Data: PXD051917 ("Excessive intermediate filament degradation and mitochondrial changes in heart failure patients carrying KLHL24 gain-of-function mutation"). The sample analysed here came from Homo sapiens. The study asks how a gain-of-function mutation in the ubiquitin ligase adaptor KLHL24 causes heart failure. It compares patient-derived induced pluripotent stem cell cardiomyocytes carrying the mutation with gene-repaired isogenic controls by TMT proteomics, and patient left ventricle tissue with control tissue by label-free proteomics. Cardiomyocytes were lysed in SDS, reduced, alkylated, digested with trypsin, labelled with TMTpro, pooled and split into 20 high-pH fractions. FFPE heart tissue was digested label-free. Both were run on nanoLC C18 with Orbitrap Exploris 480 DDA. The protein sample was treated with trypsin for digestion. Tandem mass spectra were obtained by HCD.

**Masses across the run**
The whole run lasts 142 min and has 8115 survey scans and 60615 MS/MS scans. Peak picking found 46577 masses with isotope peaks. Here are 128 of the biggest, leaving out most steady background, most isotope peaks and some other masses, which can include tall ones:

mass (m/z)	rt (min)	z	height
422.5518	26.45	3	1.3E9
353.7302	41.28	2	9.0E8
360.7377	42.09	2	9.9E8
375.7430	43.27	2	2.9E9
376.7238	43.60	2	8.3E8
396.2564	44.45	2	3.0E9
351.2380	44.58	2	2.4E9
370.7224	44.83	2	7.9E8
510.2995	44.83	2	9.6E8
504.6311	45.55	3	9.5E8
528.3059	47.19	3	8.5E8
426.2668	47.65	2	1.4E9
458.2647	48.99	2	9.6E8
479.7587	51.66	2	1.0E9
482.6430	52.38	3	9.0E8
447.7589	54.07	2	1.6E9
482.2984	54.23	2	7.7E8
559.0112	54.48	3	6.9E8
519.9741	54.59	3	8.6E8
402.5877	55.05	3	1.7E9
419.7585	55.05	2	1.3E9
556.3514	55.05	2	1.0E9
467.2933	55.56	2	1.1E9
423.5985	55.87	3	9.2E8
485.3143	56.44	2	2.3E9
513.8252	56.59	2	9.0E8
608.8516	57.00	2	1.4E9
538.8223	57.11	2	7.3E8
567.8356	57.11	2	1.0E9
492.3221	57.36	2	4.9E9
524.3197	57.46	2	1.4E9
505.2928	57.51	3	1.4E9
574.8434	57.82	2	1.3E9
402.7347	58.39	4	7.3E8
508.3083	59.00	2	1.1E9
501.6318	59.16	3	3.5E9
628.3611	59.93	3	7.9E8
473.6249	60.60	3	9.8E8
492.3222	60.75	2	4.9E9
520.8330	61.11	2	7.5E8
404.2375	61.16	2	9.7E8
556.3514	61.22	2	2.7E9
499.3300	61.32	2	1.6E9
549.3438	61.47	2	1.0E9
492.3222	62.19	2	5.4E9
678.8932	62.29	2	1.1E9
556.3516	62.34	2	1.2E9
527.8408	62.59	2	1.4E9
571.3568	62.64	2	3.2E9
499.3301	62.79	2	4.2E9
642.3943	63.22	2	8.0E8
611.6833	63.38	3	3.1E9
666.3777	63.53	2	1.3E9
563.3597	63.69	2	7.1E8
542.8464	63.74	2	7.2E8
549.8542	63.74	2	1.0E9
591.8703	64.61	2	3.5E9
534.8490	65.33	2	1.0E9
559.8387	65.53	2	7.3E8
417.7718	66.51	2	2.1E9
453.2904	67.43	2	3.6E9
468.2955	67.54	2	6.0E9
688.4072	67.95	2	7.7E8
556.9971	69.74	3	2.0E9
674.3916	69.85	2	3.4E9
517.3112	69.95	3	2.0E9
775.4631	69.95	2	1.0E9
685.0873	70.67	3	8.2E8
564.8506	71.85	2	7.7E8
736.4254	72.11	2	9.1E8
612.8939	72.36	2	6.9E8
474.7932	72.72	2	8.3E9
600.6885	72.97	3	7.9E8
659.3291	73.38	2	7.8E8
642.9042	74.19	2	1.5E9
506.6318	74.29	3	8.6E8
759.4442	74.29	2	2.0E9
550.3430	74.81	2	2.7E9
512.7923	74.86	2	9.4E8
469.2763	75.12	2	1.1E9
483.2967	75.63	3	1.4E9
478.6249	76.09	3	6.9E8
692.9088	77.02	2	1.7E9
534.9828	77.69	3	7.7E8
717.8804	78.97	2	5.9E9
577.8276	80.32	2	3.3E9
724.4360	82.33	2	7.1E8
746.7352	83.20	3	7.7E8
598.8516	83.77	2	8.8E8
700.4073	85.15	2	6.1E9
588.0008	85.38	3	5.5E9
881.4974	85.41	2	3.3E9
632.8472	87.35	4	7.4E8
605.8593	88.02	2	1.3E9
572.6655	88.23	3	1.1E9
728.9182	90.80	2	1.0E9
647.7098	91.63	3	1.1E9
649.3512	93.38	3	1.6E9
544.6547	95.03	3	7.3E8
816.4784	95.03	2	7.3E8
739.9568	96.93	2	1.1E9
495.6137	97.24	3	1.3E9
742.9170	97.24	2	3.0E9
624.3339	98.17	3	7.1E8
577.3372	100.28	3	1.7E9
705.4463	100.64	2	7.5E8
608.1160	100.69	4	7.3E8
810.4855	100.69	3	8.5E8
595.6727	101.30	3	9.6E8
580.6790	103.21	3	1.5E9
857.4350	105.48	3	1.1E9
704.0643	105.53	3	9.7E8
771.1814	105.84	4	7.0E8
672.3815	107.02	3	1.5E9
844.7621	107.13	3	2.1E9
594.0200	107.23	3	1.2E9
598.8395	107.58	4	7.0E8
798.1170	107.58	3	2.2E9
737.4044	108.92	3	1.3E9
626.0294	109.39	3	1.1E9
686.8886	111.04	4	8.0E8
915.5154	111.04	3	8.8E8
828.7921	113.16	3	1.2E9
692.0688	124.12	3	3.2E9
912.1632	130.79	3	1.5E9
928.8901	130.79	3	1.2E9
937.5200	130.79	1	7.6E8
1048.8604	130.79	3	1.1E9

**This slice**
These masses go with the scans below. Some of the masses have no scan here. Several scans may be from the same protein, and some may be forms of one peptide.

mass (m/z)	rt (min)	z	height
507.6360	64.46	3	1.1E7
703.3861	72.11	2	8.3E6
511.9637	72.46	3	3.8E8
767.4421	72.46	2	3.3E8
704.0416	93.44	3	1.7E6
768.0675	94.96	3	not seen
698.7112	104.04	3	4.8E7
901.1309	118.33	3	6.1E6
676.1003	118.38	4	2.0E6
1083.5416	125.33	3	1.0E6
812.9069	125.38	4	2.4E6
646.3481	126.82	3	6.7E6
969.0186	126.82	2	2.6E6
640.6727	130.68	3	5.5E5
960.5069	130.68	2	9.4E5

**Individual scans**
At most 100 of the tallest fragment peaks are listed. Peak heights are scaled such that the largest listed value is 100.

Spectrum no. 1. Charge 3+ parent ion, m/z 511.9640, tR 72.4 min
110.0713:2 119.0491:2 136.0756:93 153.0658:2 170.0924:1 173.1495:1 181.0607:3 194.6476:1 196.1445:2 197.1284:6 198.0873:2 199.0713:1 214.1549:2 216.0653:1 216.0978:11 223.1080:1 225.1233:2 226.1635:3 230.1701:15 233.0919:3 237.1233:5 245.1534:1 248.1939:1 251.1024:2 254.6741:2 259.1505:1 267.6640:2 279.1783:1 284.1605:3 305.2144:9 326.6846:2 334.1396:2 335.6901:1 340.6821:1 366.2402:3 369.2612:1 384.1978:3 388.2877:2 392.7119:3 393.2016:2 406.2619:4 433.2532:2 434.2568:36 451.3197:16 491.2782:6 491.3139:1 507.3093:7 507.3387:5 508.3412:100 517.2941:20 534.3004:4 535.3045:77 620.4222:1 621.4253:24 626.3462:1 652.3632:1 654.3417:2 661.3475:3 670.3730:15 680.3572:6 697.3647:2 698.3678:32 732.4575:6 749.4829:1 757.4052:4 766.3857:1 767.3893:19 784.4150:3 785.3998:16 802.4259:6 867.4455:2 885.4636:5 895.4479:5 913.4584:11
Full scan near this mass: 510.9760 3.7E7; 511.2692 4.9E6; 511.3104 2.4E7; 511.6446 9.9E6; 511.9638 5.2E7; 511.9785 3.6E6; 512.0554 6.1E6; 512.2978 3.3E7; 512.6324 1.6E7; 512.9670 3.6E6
Assignment: [TMTpro]-ETYSQLGK[TMTpro]
Conf.: 99%
Protein: Myosin regulatory light chain 2, atrial isoform (MYL7, Q01449)
Peak annotations:
136.0756: imm Y
198.0873: int SQ-H2O
216.0978: int SQ
223.1080: int YS-CO
226.1635: y_1++
233.0919: int YS-H2O
251.1024: int YS
254.6741: y_2++
305.2144: cleaved tag
406.2619: a_1
434.2568: b_1
451.3197: y_1
491.3139: y_2-NH3
507.3093: a_2
508.3412: y_2
517.2941: b_2-H2O
535.3045: b_2
621.4253: y_3
670.3730: a_3
680.3572: b_3-H2O
698.3678: b_3
732.4575: y_4-NH3
749.4829: y_4
757.4052: a_4
767.3893: b_4-H2O
785.3998: b_4
885.4636: a_5
895.4479: b_5-H2O
913.4584: b_5

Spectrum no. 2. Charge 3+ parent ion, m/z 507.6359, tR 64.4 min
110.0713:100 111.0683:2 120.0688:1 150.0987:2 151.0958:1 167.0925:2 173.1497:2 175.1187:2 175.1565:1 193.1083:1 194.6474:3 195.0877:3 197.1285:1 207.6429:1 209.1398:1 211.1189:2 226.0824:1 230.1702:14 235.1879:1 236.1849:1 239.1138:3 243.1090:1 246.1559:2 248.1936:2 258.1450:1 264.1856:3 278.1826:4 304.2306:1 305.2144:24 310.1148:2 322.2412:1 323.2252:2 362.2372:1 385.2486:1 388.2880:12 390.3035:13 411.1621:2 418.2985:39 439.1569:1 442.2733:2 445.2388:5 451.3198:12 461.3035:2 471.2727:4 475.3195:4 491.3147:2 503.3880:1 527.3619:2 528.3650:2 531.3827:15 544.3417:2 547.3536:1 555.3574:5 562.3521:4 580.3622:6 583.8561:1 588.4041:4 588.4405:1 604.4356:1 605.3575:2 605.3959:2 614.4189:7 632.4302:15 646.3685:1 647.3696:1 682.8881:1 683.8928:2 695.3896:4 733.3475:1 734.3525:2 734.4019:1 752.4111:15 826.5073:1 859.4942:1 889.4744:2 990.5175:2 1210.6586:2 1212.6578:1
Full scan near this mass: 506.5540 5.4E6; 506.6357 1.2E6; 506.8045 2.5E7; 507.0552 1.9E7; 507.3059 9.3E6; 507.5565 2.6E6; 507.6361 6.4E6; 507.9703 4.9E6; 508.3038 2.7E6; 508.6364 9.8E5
Assignment: [TMTpro]-IITHGDEK[TMTpro]
Conf.: 99%
Protein: Myosin regulatory light chain 2, atrial isoform (MYL7, Q01449)
Peak annotations:
110.0713: imm H
167.0925: int HG-CO
195.0877: int HG
211.1189: int TH-CO
239.1138: int TH
305.2144: cleaved tag
310.1148: int HGD
385.2486: b_4++
390.3035: a_1
411.1621: int THGD
418.2985: b_1
439.1569: int HGDE
445.2388: y_5++
451.3198: y_1
471.2727: b_6++
503.3880: a_2
531.3827: b_2
562.3521: y_2-H2O
580.3622: y_2
604.4356: a_3
614.4189: b_3-H2O
632.4302: b_3
695.3896: y_3
734.4019: y_4-H2O
752.4111: y_4
826.5073: b_5
889.4744: y_5
990.5175: y_6

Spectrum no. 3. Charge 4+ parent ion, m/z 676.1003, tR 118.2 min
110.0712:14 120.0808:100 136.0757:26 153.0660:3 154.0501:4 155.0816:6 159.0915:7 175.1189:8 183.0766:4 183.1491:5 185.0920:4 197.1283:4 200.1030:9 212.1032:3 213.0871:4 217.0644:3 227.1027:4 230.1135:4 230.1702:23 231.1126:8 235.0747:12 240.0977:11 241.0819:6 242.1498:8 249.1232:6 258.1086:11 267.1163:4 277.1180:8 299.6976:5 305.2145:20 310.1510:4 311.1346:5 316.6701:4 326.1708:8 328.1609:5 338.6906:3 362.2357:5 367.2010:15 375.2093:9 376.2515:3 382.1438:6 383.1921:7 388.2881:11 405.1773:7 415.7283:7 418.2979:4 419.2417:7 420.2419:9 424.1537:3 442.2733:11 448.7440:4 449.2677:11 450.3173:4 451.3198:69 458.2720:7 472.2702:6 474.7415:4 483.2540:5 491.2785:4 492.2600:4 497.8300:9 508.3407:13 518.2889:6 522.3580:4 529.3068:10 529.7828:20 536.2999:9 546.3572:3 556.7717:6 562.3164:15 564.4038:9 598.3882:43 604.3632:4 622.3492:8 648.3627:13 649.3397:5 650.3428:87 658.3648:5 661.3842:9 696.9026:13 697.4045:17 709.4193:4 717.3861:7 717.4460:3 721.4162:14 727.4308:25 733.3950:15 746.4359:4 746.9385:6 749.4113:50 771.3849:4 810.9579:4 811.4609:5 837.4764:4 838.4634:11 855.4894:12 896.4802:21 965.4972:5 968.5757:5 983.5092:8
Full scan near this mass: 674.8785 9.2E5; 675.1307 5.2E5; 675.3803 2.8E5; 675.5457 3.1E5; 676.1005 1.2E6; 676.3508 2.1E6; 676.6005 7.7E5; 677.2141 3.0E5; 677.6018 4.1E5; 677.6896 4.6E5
Assignment: [TMTpro]-GSSNVFSM[Oxidation]FEQAQIQEFK[TMTpro]
Conf.: 99%
Protein: Myosin regulatory light chain 2, atrial isoform (MYL7, Q01449)
Peak annotations:
120.0808: imm F
200.1030: int QA
217.0644: int SM[Oxidation]-H2O
230.1135: int EQ-CO
235.0747: int SM[Oxidation]
240.0977: int EQ-H2O
242.1498: int QI
249.1232: int FE-CO
258.1086: int EQ
277.1180: int FE
299.6976: y_2++
305.2145: cleaved tag
328.1609: int QAQ
362.2357: b_1
382.1438: int FSM[Oxidation]
405.1773: int FEQ
419.2417: y_4-H2O++
424.1537: int M[Oxidation]FE
449.2677: b_2
451.3198: y_1
518.2889: b_3-H2O
536.2999: b_3
598.3882: y_2
622.3492: a_4
648.3627: y_8++
650.3428: b_4
709.4193: y_3-H2O
721.4162: a_5
727.4308: y_3
749.4113: b_5
837.4764: y_4-H2O
838.4634: y_4-NH3
855.4894: y_4
896.4802: b_6
965.4972: b_7-H2O
968.5757: y_5
983.5092: b_7

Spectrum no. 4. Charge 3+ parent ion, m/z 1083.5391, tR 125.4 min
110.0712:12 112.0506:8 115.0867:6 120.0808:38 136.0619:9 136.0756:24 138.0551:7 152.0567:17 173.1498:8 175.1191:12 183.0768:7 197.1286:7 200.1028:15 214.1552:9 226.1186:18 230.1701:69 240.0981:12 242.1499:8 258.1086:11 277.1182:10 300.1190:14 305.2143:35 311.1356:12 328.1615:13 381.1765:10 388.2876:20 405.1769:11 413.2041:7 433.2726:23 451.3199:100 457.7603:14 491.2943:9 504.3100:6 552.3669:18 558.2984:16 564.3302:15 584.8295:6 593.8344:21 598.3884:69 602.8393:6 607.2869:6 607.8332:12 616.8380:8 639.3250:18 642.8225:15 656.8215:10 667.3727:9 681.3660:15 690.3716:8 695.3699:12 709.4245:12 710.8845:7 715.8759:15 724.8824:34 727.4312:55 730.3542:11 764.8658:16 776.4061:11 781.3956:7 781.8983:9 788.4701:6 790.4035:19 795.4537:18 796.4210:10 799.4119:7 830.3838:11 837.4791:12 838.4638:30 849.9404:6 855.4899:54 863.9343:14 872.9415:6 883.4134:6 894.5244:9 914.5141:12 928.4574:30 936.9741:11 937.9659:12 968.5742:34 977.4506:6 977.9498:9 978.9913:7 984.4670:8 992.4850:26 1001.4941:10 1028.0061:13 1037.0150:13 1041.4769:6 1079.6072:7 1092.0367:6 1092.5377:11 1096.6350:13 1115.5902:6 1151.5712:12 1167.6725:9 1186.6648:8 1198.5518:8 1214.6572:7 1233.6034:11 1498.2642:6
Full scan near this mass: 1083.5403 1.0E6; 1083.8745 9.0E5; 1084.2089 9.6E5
Compared with scan 3, this peptide measures about 547.22 Da heavier. Shared peaks include scan 3's y_1, y_2, y_3, y_4 and y_5.
Assignment: [TMTpro]-QAQRGS[Phospho]SNVFSMFEQAQIQEFK[TMTpro]
Conf.: 95%
Protein: Myosin regulatory light chain 2, atrial isoform (MYL7, Q01449)
Peak annotations:
120.0808: imm F
200.1028: int AQ
214.1552: int QI-CO
240.0981: int EQ-H2O
242.1499: int QI
258.1086: int EQ
277.1182: int FE
305.2143: cleaved tag
328.1615: int QAQ
405.1769: int FEQ
433.2726: b_1
451.3199: y_1
457.7603: b_6-H3PO4++
504.3100: b_2
558.2984: b_8-H3PO4++
598.3884: y_2
607.2869: b_8++
607.8332: b_9-H3PO4++
656.8215: b_9++
681.3660: b_10-H3PO4++
709.4245: y_3-H2O
724.8824: b_11-H3PO4++
727.4312: y_3
730.3542: b_10++
764.8658: b_11-H2O++
788.4701: b_4
790.4035: b_12-H3PO4++
830.3838: b_12-H2O++
837.4791: y_4-H2O
838.4638: y_4-NH3
855.4899: y_4
863.9343: b_13-H3PO4++
914.5141: b_6-H3PO4
928.4574: b_14-H3PO4++
968.5742: y_5
977.4506: b_14++
977.9498: b_14++ M+1
992.4850: b_15-H3PO4++
1028.0061: b_16-H3PO4++
1041.4769: b_15++
1079.6072: y_6-NH3
1092.0367: b_17-H3PO4++
1092.5377: b_17-H3PO4++ M+1
1096.6350: y_6
1115.5902: b_8-H3PO4
1167.6725: y_7
1214.6572: b_9-H3PO4

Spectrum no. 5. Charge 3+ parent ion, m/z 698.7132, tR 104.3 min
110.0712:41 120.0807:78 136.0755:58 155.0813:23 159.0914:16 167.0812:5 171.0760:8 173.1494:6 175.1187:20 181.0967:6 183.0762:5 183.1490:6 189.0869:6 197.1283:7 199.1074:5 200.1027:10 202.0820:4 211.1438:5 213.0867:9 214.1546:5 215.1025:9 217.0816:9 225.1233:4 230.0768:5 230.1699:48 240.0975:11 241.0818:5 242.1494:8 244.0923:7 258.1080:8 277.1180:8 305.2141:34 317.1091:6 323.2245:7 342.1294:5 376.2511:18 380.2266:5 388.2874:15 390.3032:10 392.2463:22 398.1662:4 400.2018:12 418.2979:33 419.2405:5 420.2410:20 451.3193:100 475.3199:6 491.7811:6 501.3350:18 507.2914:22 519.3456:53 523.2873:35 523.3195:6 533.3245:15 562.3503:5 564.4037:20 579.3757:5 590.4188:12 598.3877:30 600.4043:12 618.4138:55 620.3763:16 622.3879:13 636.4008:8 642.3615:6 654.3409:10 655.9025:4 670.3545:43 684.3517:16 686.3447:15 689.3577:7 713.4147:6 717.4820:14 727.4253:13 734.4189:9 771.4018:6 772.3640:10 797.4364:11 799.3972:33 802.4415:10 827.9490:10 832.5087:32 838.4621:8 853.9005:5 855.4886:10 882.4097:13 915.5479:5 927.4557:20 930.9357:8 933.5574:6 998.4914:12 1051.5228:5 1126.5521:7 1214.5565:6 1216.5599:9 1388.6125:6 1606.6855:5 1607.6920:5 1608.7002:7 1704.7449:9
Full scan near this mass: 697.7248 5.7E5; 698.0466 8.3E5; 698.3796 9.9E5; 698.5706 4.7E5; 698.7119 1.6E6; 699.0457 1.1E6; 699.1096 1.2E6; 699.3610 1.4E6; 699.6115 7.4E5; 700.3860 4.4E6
Against scan 3, this peptide measures about 607.25 Da lighter. Recurring here: scan 3's y_1, y_2, y_3 and y_4.
Assignment: [TMTpro]-SMFEQAQIQEFK[TMTpro]
Conf.: 99%
Protein: Myosin regulatory light chain 2, atrial isoform (MYL7, Q01449)
Peak annotations:
120.0807: imm F
305.2141: cleaved tag
392.2463: b_1
419.2405: y_4-H2O++
451.3193: y_1
523.2873: b_2
598.3877: y_2
642.3615: a_3
670.3545: b_3
727.4253: y_3
771.4018: a_4
799.3972: b_4
838.4621: y_4-NH3
855.4886: y_4
927.4557: b_5
998.4914: b_6
1126.5521: b_7

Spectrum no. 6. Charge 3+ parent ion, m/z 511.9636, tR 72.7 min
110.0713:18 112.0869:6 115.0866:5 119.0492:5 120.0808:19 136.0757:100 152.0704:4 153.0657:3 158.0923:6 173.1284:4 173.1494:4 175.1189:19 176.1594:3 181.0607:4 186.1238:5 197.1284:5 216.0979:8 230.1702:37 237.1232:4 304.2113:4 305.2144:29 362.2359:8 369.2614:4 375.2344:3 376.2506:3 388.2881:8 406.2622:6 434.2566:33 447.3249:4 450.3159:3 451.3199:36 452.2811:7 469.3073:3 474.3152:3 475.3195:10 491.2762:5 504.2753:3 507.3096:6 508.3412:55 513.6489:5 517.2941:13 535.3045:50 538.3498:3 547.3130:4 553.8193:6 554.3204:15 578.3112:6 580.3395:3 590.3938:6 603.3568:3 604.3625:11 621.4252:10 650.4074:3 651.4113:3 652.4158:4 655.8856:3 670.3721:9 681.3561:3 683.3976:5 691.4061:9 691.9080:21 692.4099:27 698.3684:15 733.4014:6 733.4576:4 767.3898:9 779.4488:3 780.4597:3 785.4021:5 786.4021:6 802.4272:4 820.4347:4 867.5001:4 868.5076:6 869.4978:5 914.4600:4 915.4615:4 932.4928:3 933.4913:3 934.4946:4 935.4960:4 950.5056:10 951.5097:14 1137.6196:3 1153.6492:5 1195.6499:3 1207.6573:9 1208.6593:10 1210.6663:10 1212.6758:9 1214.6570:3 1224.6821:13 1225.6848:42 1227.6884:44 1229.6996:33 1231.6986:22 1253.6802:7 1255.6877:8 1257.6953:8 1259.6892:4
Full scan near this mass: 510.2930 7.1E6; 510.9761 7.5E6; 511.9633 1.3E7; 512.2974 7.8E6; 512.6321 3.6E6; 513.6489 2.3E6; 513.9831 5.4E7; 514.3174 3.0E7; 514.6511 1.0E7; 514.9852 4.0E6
Same precursor as scan 1 and at about the same time. The peaks in common include that scan's b_1, b_2, b_3, b_4, y_1, y_2 and y_3.
Assignment: [TMTpro]-ETYSQLGK[TMTpro]
Conf.: 99%
Protein: Myosin regulatory light chain 2, atrial isoform (MYL7, Q01449)
Peak annotations:
136.0757: imm Y
305.2144: cleaved tag
406.2622: a_1
434.2566: b_1
451.3199: y_1
507.3096: a_2
508.3412: y_2
517.2941: b_2-H2O
535.3045: b_2
621.4252: y_3
670.3721: a_3
698.3684: b_3
767.3898: b_4-H2O
785.4021: b_4

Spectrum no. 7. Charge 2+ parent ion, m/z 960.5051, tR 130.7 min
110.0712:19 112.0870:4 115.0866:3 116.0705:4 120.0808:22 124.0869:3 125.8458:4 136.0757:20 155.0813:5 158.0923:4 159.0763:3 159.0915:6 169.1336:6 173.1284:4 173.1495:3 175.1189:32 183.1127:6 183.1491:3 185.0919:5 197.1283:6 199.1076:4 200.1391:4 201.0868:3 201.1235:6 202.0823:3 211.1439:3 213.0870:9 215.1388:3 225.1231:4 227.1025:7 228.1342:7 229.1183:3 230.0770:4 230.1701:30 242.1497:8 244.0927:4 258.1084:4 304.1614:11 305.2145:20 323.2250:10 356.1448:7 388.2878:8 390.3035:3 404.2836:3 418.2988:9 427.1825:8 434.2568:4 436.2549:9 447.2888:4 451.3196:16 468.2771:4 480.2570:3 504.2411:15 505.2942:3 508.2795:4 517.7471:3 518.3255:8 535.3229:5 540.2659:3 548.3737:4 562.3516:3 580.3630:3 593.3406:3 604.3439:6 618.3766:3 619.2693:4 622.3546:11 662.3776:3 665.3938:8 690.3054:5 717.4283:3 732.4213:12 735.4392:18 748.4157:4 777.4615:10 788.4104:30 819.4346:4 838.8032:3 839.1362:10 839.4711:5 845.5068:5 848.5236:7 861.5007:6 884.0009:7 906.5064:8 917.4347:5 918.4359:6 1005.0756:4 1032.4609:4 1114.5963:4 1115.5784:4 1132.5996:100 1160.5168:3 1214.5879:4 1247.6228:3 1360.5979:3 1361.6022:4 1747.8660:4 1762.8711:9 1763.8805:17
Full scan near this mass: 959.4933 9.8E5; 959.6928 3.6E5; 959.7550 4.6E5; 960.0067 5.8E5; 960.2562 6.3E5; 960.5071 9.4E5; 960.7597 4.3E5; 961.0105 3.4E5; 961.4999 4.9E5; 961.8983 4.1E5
Assignment: [TMTpro]-LN[Ammonia-loss]GTDPEEAILSAFR
Conf.: 70%
Protein: Myosin regulatory light chain 2, atrial isoform (MYL7, Q01449), if the peptide is right
Peak annotations:
112.0870: imm R-NH3
120.0808: imm F
158.0923: y_1-NH3
175.1189: y_1
305.2145: cleaved tag
356.1448: int PEE
390.3035: a_1
418.2988: b_1
427.1825: int PEEA
480.2570: y_4
540.2659: int PEEAI
593.3406: y_5
777.4615: y_7
788.4104: b_5
906.5064: y_8
1114.5963: y_10-H2O
1115.5784: y_10-NH3
1132.5996: y_10
1214.5879: b_9
1247.6228: y_11

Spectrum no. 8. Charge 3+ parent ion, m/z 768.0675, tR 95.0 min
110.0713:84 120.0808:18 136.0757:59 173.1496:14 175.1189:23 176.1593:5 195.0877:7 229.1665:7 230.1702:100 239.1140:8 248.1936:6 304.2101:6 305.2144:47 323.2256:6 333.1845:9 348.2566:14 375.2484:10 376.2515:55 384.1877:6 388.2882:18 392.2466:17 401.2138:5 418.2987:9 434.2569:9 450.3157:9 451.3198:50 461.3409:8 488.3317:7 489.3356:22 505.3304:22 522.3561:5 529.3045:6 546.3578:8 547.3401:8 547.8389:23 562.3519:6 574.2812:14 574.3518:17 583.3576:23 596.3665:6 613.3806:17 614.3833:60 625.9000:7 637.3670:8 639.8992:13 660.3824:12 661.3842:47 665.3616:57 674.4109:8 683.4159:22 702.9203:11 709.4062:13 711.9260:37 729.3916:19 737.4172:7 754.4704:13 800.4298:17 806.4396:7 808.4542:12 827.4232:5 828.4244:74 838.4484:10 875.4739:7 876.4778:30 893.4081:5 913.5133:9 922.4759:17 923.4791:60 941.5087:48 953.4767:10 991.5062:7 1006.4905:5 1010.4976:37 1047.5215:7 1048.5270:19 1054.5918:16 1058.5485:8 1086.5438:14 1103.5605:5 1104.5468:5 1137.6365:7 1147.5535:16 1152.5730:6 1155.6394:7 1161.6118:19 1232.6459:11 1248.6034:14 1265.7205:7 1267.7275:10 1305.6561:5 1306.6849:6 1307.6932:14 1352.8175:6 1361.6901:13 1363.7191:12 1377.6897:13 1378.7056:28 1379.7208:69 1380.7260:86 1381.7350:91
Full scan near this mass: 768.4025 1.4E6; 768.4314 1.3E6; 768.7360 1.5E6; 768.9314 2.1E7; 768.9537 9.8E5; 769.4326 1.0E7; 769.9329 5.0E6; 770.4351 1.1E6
Assignment: [TMTpro]-SLC[Carbamidomethyl]YIITHGDEK[TMTpro]EE
Conf.: 99%
Protein: Myosin regulatory light chain 2, atrial isoform (MYL7, Q01449)
Peak annotations:
110.0713: imm H
136.0757: imm Y
305.2144: cleaved tag
392.2466: b_1
505.3304: b_2
574.2812: y_7++
637.3670: a_3
665.3616: b_3
709.4062: y_3
800.4298: a_4
828.4244: b_4
838.4484: y_4
913.5133: a_5
941.5087: b_5
953.4767: y_5
1010.4976: y_6
1054.5918: b_6
1137.6365: b_7-H2O
1147.5535: y_7
1155.6394: b_7
1248.6034: y_8
1361.6901: y_9
Likely co-fragmented peptide: [TMTpro]-ALGDFDYK[TMTpro] [z=2] - y_1 451.3198, b_2 489.3356, b_3 546.3578, y_2 614.3833, b_4 661.3842, b_5 808.4542, y_4 876.4778, b_6 923.4791, y_5 991.5062, y_6 1048.5270, b_7 1086.5438, y_7 1161.6118

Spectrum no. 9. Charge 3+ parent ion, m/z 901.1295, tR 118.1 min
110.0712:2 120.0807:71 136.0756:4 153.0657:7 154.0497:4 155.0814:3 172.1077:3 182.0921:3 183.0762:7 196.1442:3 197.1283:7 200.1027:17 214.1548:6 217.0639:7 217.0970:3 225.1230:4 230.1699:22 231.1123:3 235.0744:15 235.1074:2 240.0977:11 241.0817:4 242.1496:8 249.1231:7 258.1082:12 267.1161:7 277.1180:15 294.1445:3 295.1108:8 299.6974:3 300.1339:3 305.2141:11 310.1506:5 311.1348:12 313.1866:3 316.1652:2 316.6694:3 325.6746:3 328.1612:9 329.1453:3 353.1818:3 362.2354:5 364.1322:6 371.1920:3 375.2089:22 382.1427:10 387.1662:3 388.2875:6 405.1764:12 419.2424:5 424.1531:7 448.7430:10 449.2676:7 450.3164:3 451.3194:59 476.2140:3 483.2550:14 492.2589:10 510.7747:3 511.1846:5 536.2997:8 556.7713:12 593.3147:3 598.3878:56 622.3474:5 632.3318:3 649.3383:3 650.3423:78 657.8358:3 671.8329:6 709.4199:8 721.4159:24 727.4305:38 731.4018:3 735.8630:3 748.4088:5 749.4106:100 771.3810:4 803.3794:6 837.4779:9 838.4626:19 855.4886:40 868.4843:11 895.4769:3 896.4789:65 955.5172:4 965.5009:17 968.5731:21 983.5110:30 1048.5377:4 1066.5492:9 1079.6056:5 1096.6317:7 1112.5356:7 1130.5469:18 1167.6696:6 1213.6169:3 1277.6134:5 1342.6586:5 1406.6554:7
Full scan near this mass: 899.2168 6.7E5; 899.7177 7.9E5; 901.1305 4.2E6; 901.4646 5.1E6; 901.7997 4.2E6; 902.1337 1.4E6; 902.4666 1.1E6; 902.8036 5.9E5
The same neutral mass as scan 3, in a different charge state and at about the same time. Recurring here: scan 3's b_6, b_7, y_1, y_2, y_2++, y_3, y_4 and y_5.
Assignment: [TMTpro]-GSSNVFSM[Oxidation]FEQAQIQEFK[TMTpro]
Conf.: 99%
Protein: Myosin regulatory light chain 2, atrial isoform (MYL7, Q01449)
Peak annotations:
120.0807: imm F
172.1077: int QA-CO
200.1027: int QA
214.1548: int QI-CO
217.0639: int SM[Oxidation]-H2O
217.0970: int FS-H2O
235.0744: int SM[Oxidation]
235.1074: int FS
240.0977: int EQ-H2O
242.1496: int QI
249.1231: int FE-CO
258.1082: int EQ
267.1161: int M[Oxidation]F-CO
277.1180: int FE
295.1108: int M[Oxidation]F
299.6974: y_2++
305.2141: cleaved tag
311.1348: int EQA-H2O
313.1866: int AQI
328.1612: int QAQ
329.1453: int EQA
353.1818: int IQE-H2O
362.2354: b_1
364.1322: int FSM[Oxidation]-H2O
371.1920: int IQE
382.1427: int FSM[Oxidation]
387.1662: int FEQ-H2O
405.1764: int FEQ
419.2424: y_4-H2O++
424.1531: int M[Oxidation]FE
449.2676: b_2
451.3194: y_1
476.2140: int FEQA
511.1846: int SM[Oxidation]FE
536.2997: b_3
598.3878: y_2
622.3474: a_4
632.3318: b_4-H2O
650.3423: b_4
709.4199: y_3-H2O
721.4159: a_5
727.4305: y_3
731.4018: b_5-H2O
749.4106: b_5
837.4779: y_4-H2O
838.4626: y_4-NH3
855.4886: y_4
868.4843: a_6
896.4789: b_6
955.5172: a_7
965.5009: b_7-H2O
968.5731: y_5
983.5110: b_7
1066.5492: b_8-CH4SO
1079.6056: y_6-NH3
1096.6317: y_6
1112.5356: b_8-H2O
1130.5469: b_8
1167.6696: y_7
1213.6169: b_9-CH4SO
1277.6134: b_9
1342.6586: b_10-CH4SO
1406.6554: b_10

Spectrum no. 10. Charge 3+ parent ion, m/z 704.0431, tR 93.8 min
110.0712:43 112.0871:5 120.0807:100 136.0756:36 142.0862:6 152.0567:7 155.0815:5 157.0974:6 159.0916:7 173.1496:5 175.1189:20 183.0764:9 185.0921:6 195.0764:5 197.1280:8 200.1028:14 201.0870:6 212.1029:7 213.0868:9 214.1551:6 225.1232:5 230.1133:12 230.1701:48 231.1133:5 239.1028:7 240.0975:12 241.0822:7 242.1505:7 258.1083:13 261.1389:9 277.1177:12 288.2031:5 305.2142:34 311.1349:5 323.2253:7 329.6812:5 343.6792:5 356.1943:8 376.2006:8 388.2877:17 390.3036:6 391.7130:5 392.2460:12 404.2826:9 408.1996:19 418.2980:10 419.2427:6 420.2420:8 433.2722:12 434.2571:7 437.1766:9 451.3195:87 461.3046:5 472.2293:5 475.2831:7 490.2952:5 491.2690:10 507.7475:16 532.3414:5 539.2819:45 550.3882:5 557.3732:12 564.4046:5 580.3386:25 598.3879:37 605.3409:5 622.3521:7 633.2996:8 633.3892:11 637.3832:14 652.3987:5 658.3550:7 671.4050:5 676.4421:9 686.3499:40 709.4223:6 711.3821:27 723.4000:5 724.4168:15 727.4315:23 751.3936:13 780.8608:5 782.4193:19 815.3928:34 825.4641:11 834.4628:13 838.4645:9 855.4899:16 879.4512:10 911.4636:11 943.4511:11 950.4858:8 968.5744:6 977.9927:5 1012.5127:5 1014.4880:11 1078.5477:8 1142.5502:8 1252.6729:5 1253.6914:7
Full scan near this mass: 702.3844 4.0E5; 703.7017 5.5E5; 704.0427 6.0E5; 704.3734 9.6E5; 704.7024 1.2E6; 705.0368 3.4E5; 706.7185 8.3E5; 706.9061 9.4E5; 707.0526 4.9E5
Relative to scan 5, this peptide measures about 15.99 Da heavier. Shared peaks include that scan's b_1, y_1, y_2, y_3 and y_4. Moved by the same mass: scan 5's b_2 to 539.2819, b_3 to 686.3499, b_4 to 815.3928, b_5 to 943.4511, b_6 to 1014.4880.
Assignment: [TMTpro]-SM[Oxidation]FEQAQIQEFK[TMTpro]
Conf.: 99%
Protein: Myosin regulatory light chain 2, atrial isoform (MYL7, Q01449)
Peak annotations:
120.0807: imm F
305.2142: cleaved tag
392.2460: b_1
419.2427: y_4-H2O++
451.3195: y_1
475.2831: b_2-CH4SO
539.2819: b_2
598.3879: y_2
622.3521: b_3-CH4SO
658.3550: a_3
686.3499: b_3
709.4223: y_3-H2O
727.4315: y_3
751.3936: b_4-CH4SO
815.3928: b_4
838.4645: y_4-NH3
855.4899: y_4
879.4512: b_5-CH4SO
943.4511: b_5
950.4858: b_6-CH4SO
968.5744: y_5
1014.4880: b_6
1078.5477: b_7-CH4SO
1142.5502: b_7

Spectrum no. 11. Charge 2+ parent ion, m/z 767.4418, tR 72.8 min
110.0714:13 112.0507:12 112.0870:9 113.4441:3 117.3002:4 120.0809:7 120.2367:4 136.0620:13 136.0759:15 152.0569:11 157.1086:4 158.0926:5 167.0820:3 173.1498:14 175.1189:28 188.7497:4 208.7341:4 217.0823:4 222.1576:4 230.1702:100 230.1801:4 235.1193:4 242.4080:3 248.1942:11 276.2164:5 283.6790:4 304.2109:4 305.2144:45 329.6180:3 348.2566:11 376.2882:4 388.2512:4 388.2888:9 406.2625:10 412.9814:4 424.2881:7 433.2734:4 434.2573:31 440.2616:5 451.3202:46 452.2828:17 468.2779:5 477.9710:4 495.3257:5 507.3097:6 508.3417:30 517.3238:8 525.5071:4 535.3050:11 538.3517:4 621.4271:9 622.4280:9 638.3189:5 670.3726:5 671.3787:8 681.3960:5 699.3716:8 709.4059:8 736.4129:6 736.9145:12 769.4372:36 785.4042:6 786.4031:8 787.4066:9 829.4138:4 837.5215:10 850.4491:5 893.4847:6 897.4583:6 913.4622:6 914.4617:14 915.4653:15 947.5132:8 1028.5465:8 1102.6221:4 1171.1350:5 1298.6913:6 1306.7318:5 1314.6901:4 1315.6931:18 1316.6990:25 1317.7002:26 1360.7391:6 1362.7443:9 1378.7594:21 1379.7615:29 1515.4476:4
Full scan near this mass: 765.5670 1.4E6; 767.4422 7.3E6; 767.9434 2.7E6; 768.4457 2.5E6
The same neutral mass as scan 6, at another charge and at about the same time. Shared peaks include scan 6's b_1, b_2, b_4, y_1, y_2 and y_3.
Assignment: [TMTpro]-ETYSQLGK[TMTpro]
Conf.: 98%
Protein: Myosin regulatory light chain 2, atrial isoform (MYL7, Q01449)
Peak annotations:
136.0759: imm Y
305.2144: cleaved tag
406.2625: a_1
434.2573: b_1
451.3202: y_1
507.3097: a_2
508.3417: y_2
535.3050: b_2
621.4271: y_3
670.3726: a_3
785.4042: b_4
913.4622: b_5

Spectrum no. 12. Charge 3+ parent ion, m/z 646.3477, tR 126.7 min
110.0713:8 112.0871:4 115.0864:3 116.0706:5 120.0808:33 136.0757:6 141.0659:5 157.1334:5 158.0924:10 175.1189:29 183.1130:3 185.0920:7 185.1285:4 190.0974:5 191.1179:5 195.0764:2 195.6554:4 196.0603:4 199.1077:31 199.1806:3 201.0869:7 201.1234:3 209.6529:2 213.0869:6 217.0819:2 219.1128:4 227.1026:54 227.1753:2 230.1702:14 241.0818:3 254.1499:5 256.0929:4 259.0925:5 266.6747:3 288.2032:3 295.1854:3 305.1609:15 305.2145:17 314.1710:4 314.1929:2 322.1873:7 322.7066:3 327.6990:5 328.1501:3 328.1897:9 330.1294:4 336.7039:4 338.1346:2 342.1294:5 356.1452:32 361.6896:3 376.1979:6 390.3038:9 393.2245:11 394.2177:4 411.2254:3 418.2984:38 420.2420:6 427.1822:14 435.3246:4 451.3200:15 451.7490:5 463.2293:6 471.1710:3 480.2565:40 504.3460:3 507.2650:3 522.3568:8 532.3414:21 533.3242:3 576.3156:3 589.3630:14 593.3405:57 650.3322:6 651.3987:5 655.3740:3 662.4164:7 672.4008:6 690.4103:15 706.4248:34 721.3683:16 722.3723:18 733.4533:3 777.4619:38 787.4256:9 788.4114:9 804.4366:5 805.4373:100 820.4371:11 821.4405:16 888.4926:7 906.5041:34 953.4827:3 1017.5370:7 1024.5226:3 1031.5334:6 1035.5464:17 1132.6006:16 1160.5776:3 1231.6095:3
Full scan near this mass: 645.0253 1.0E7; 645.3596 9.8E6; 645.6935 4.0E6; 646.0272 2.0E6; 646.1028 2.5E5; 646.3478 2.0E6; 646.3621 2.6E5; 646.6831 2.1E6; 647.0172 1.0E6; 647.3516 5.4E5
Assignment: [TMTpro]-LNGTDPEEAILSAFR
Conf.: 99%
Protein: Myosin regulatory light chain 2, atrial isoform (MYL7, Q01449)
Peak annotations:
112.0871: imm R-NH3
120.0808: imm F
157.1334: int AI-CO
158.0924: y_1-NH3
175.1189: y_1
183.1130: int LS-H2O
185.0920: int DP-CO
185.1285: int AI
191.1179: int AF-CO
199.1077: int PE-CO
199.1806: int IL-CO
201.0869: int EA
201.1234: int LS
213.0869: int DP
217.0819: int TD
219.1128: int AF
227.1026: int PE
227.1753: int IL
241.0818: int EE-H2O
259.0925: int EE
305.1609: y_2-NH3
305.2145: cleaved tag
314.1710: int EAI
322.1873: y_2
330.1294: int EEA
338.1346: int PEE-H2O
342.1294: int DPE
356.1452: int PEE
376.1979: y_3-NH3
390.3038: a_1
393.2245: y_3
418.2984: b_1
427.1822: int PEEA
463.2293: y_4-NH3
471.1710: int DPEE
480.2565: y_4
504.3460: a_2
532.3414: b_2
576.3156: y_5-NH3
589.3630: b_3
593.3405: y_5
662.4164: a_4
672.4008: b_4-H2O
690.4103: b_4
706.4248: y_6
777.4619: y_7
787.4256: b_5-H2O
788.4114: b_5-NH3
805.4373: b_5
888.4926: y_8-H2O
906.5041: y_8
1017.5370: y_9-H2O
1031.5334: b_7
1035.5464: y_9
1132.6006: y_10
1160.5776: b_8
1231.6095: b_9

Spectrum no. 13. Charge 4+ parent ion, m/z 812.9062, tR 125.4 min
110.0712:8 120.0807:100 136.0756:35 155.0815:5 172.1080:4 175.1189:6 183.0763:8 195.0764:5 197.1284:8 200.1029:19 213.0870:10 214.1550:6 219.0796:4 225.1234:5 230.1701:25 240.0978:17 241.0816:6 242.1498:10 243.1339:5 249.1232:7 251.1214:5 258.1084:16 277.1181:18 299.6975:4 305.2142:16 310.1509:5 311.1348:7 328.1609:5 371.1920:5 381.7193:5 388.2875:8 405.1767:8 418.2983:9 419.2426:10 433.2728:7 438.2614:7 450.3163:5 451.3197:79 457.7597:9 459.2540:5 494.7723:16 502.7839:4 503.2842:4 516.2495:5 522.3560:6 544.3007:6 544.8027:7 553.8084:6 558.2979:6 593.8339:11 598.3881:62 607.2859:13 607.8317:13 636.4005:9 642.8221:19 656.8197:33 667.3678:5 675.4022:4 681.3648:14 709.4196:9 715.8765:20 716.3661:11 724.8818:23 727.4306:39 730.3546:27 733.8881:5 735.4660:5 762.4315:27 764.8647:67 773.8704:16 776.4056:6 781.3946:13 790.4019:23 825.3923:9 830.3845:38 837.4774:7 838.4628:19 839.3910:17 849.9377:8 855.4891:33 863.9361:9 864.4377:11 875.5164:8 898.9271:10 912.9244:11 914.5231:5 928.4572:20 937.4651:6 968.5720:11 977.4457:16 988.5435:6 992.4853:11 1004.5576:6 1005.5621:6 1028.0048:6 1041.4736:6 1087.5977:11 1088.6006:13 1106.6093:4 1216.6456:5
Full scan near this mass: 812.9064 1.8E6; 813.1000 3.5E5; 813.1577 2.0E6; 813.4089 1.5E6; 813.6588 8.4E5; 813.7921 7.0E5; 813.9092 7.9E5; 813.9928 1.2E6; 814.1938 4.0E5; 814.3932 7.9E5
Same neutral mass as scan 4, in a different charge state and at about the same time. The peaks in common include that scan's b_10++, b_14++, b_15++, y_1, y_2, y_3, y_4 and y_5.
Assignment: [TMTpro]-QAQRGS[Phospho]SNVFSMFEQAQIQEFK[TMTpro]
Conf.: 80%
Lower-ranked matches: [TMTpro]-QAQRGSS[Phospho]NVFSMFEQAQIQEFK[TMTpro] [5%]
Protein: Myosin regulatory light chain 2, atrial isoform (MYL7, Q01449)
Peak annotations (top candidate):
120.0807: imm F
172.1080: int AQ-CO
200.1029: int AQ
214.1550: int QI-CO
219.0796: int SM
240.0978: int EQ-H2O
242.1498: int QI
249.1232: int FE-CO
258.1084: int EQ
277.1181: int FE
299.6975: y_2++
305.2142: cleaved tag
328.1609: int QAQ
371.1920: int IQE
405.1767: int FEQ
419.2426: y_4-H2O++
433.2728: b_1
451.3197: y_1
457.7597: b_6-H3PO4++
558.2979: b_8-H3PO4++
598.3881: y_2
607.2859: b_8++
607.8317: b_9-H3PO4++
656.8197: b_9++
681.3648: b_10-H3PO4++
709.4196: y_3-H2O
724.8818: b_11-H3PO4++
727.4306: y_3
730.3546: b_10++
764.8647: b_11-H2O++
773.8704: b_11++
790.4019: b_12-H3PO4++
830.3845: b_12-H2O++
837.4774: y_4-H2O
838.4628: y_4-NH3
839.3910: b_12++
855.4891: y_4
863.9361: b_13-H3PO4++
864.4377: b_13-H3PO4++ M+1
912.9244: b_13++
928.4572: b_14-H3PO4++
968.5720: y_5
977.4457: b_14++
992.4853: b_15-H3PO4++
1028.0048: b_16-H3PO4++
1041.4736: b_15++

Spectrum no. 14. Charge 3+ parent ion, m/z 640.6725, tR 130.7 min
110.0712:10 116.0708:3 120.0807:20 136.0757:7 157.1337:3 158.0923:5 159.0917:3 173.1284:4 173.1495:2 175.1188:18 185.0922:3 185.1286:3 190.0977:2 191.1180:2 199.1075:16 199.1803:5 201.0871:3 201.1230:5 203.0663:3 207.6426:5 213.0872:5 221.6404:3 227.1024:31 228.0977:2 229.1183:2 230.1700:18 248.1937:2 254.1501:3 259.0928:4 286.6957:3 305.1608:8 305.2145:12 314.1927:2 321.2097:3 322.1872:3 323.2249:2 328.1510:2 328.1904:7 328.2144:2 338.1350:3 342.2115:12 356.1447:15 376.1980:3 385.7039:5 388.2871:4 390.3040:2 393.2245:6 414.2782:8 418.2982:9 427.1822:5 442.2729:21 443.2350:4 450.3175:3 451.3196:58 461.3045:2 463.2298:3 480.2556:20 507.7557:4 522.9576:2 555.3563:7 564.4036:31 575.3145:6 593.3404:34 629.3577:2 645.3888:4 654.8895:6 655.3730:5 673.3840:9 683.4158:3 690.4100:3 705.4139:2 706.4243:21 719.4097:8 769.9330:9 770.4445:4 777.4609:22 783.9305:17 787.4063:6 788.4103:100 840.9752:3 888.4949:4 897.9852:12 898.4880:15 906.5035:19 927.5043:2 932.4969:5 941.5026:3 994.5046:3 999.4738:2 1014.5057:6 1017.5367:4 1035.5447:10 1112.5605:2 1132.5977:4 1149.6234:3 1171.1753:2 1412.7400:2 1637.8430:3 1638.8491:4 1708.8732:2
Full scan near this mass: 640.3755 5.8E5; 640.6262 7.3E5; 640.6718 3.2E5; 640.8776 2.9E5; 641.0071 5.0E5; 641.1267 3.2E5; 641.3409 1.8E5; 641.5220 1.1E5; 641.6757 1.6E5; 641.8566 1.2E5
Relative to scan 12, the neutral mass is about 17.03 Da lighter. Recurring here: scan 12's y_3, y_4, y_5, y_6, y_7, y_8, y_9 and y_10. Shifted by that mass: scan 12's b_4 to 673.3840, b_5 to 788.4103, b_7 to 1014.5057.
Assignment: [TMTpro]-LN[Ammonia-loss]GTDPEEAILSAFR
Conf.: 70%
Protein: Myosin regulatory light chain 2, atrial isoform (MYL7, Q01449), if the peptide is right
Peak annotations:
120.0807: imm F
157.1337: int AI-CO
158.0923: y_1-NH3
173.1284: int LS-CO
175.1188: y_1
185.0922: int DP-CO
185.1286: int AI
199.1075: int PE-CO
201.0871: int EA
201.1230: int LS
213.0872: int DP
227.1024: int PE
259.0928: int EE
305.1608: y_2-NH3
305.2145: cleaved tag
322.1872: y_2
338.1350: int PEE-H2O
356.1447: int PEE
376.1980: y_3-NH3
390.3040: a_1
393.2245: y_3
418.2982: b_1
427.1822: int PEEA
463.2298: y_4-NH3
480.2556: y_4
593.3404: y_5
645.3888: a_4
655.3730: b_4-H2O
673.3840: b_4
706.4243: y_6
777.4609: y_7
788.4103: b_5
888.4949: y_8-H2O
906.5035: y_8
1014.5057: b_7
1017.5367: y_9-H2O
1035.5447: y_9
1132.5977: y_10

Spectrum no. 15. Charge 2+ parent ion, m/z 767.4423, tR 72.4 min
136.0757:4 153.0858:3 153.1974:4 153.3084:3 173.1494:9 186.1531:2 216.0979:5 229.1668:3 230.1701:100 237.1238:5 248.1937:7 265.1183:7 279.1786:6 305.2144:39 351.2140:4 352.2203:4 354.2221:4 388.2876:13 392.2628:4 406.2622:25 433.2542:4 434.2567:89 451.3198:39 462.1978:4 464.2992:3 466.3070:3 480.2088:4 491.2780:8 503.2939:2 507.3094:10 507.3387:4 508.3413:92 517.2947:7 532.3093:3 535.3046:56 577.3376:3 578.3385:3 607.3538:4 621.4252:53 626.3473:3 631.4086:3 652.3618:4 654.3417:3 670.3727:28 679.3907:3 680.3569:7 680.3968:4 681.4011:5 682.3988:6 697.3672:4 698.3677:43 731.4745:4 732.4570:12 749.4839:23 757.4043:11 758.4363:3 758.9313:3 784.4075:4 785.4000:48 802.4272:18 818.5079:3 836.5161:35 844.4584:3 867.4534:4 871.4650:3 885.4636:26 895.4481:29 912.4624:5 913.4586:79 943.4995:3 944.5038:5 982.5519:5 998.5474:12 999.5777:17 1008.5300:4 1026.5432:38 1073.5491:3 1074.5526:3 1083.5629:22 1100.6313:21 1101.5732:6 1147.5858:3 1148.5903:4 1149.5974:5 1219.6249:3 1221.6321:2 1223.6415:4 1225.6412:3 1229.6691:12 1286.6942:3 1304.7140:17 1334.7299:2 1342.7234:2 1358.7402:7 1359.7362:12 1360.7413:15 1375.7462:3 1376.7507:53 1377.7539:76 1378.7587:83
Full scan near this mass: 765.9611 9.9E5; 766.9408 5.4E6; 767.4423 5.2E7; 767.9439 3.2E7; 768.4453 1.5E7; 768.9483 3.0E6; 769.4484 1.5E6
The same neutral mass as scan 1, in a different charge state and at about the same time. Recurring here: scan 1's b_2, b_3, b_4, b_5, y_1, y_2, y_3 and y_4.
Assignment: [TMTpro]-ETYSQLGK[TMTpro]
Conf.: 99%
Protein: Myosin regulatory light chain 2, atrial isoform (MYL7, Q01449)
Peak annotations:
136.0757: imm Y
216.0979: int SQ
237.1238: int TY-CO
265.1183: int TY
305.2144: cleaved tag
406.2622: a_1
434.2567: b_1
451.3198: y_1
480.2088: int TYSQ
507.3094: a_2
508.3413: y_2
517.2947: b_2-H2O
535.3046: b_2
621.4252: y_3
670.3727: a_3
680.3569: b_3-H2O
698.3677: b_3
731.4745: y_4-H2O
732.4570: y_4-NH3
749.4839: y_4
757.4043: a_4
758.4363: precursor-H2O++
758.9313: precursor-NH3++
785.4000: b_4
818.5079: y_5-H2O
836.5161: y_5
885.4636: a_5
895.4481: b_5-H2O
913.4586: b_5
982.5519: y_6-NH3
998.5474: a_6
999.5777: y_6
1008.5300: b_6-H2O
1026.5432: b_6
1083.5629: b_7
1100.6313: y_7

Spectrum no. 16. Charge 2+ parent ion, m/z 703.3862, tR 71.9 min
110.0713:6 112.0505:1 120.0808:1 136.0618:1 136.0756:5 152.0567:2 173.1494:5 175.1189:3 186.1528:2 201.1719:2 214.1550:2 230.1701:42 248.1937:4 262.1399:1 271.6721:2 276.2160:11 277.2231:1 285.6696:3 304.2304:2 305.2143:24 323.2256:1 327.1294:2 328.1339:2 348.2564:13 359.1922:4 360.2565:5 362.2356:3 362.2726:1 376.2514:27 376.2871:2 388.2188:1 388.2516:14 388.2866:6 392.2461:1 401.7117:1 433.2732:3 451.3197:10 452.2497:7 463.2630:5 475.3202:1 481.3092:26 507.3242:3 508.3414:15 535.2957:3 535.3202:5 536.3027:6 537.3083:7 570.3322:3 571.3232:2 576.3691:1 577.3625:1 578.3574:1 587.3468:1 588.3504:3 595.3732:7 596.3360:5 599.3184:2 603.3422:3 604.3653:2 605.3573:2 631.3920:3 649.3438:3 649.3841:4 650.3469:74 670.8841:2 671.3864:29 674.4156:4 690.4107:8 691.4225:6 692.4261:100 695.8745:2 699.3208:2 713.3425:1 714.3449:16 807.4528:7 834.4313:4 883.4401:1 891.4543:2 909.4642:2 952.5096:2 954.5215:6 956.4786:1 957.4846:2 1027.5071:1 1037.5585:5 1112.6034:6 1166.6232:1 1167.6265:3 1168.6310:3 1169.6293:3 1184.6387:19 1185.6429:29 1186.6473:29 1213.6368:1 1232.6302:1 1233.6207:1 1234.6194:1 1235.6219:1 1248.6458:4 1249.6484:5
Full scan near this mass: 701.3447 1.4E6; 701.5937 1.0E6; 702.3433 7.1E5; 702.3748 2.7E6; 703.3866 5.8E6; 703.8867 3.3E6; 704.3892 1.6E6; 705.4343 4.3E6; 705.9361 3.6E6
Assignment: [TMTpro]-M[Oxidation]FDPSGK[TMTpro]
Conf.: 99%
Protein: Myosin regulatory light chain 2, atrial isoform (MYL7, Q01449)
Peak annotations:
120.0808: imm F
305.2143: cleaved tag
451.3197: y_1
452.2497: b_1
508.3414: y_2
535.3202: b_2-CH4SO
571.3232: a_2
577.3625: y_3-H2O
595.3732: y_3
599.3184: b_2
650.3469: b_3-CH4SO
671.3864: precursor-CH4SO++
674.4156: y_4-H2O
692.4261: y_4
714.3449: b_3
807.4528: y_5
834.4313: b_5-CH4SO
891.4543: b_6-CH4SO
954.5215: y_6

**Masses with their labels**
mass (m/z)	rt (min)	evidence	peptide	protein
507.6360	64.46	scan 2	[TMTpro]-IITHGDEK[TMTpro]	MYL7
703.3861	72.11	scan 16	[TMTpro]-M[Oxidation]FDPSGK[TMTpro]	MYL7
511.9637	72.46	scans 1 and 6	[TMTpro]-ETYSQLGK[TMTpro]	MYL7
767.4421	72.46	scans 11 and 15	[TMTpro]-ETYSQLGK[TMTpro]	MYL7
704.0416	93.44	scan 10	[TMTpro]-SM[Oxidation]FEQAQIQEFK[TMTpro]	MYL7
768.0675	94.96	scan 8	[TMTpro]-SLC[Carbamidomethyl]YIITHGDEK[TMTpro]EE	MYL7
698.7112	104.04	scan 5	[TMTpro]-SMFEQAQIQEFK[TMTpro]	MYL7
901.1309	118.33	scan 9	[TMTpro]-GSSNVFSM[Oxidation]FEQAQIQEFK[TMTpro]	MYL7
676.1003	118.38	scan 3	[TMTpro]-GSSNVFSM[Oxidation]FEQAQIQEFK[TMTpro]	MYL7
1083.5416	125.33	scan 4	[TMTpro]-QAQRGS[Phospho]SNVFSMFEQAQIQEFK[TMTpro]	MYL7
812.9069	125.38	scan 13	[TMTpro]-QAQRGS[Phospho]SNVFSMFEQAQIQEFK[TMTpro] (site uncertain)	MYL7
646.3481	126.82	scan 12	[TMTpro]-LNGTDPEEAILSAFR	MYL7
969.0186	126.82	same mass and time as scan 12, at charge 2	[TMTpro]-LNGTDPEEAILSAFR	MYL7
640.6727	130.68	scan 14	[TMTpro]-LN[Ammonia-loss]GTDPEEAILSAFR (uncertain)	MYL7, if the peptide is right
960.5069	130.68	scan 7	[TMTpro]-LN[Ammonia-loss]GTDPEEAILSAFR (uncertain)	MYL7, if the peptide is right

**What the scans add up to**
- Scans 1, 2, 3, 4, 5, 6, 8, 9, 10, 11, 12, 13, 15 and 16: 8 peptides of Myosin regulatory light chain 2, atrial isoform (MYL7, Q01449). These scans cover residues 17-38, 59-66, 98-119 and 162-175 of its 175 residues. Scans 7 and 14 may belong here too.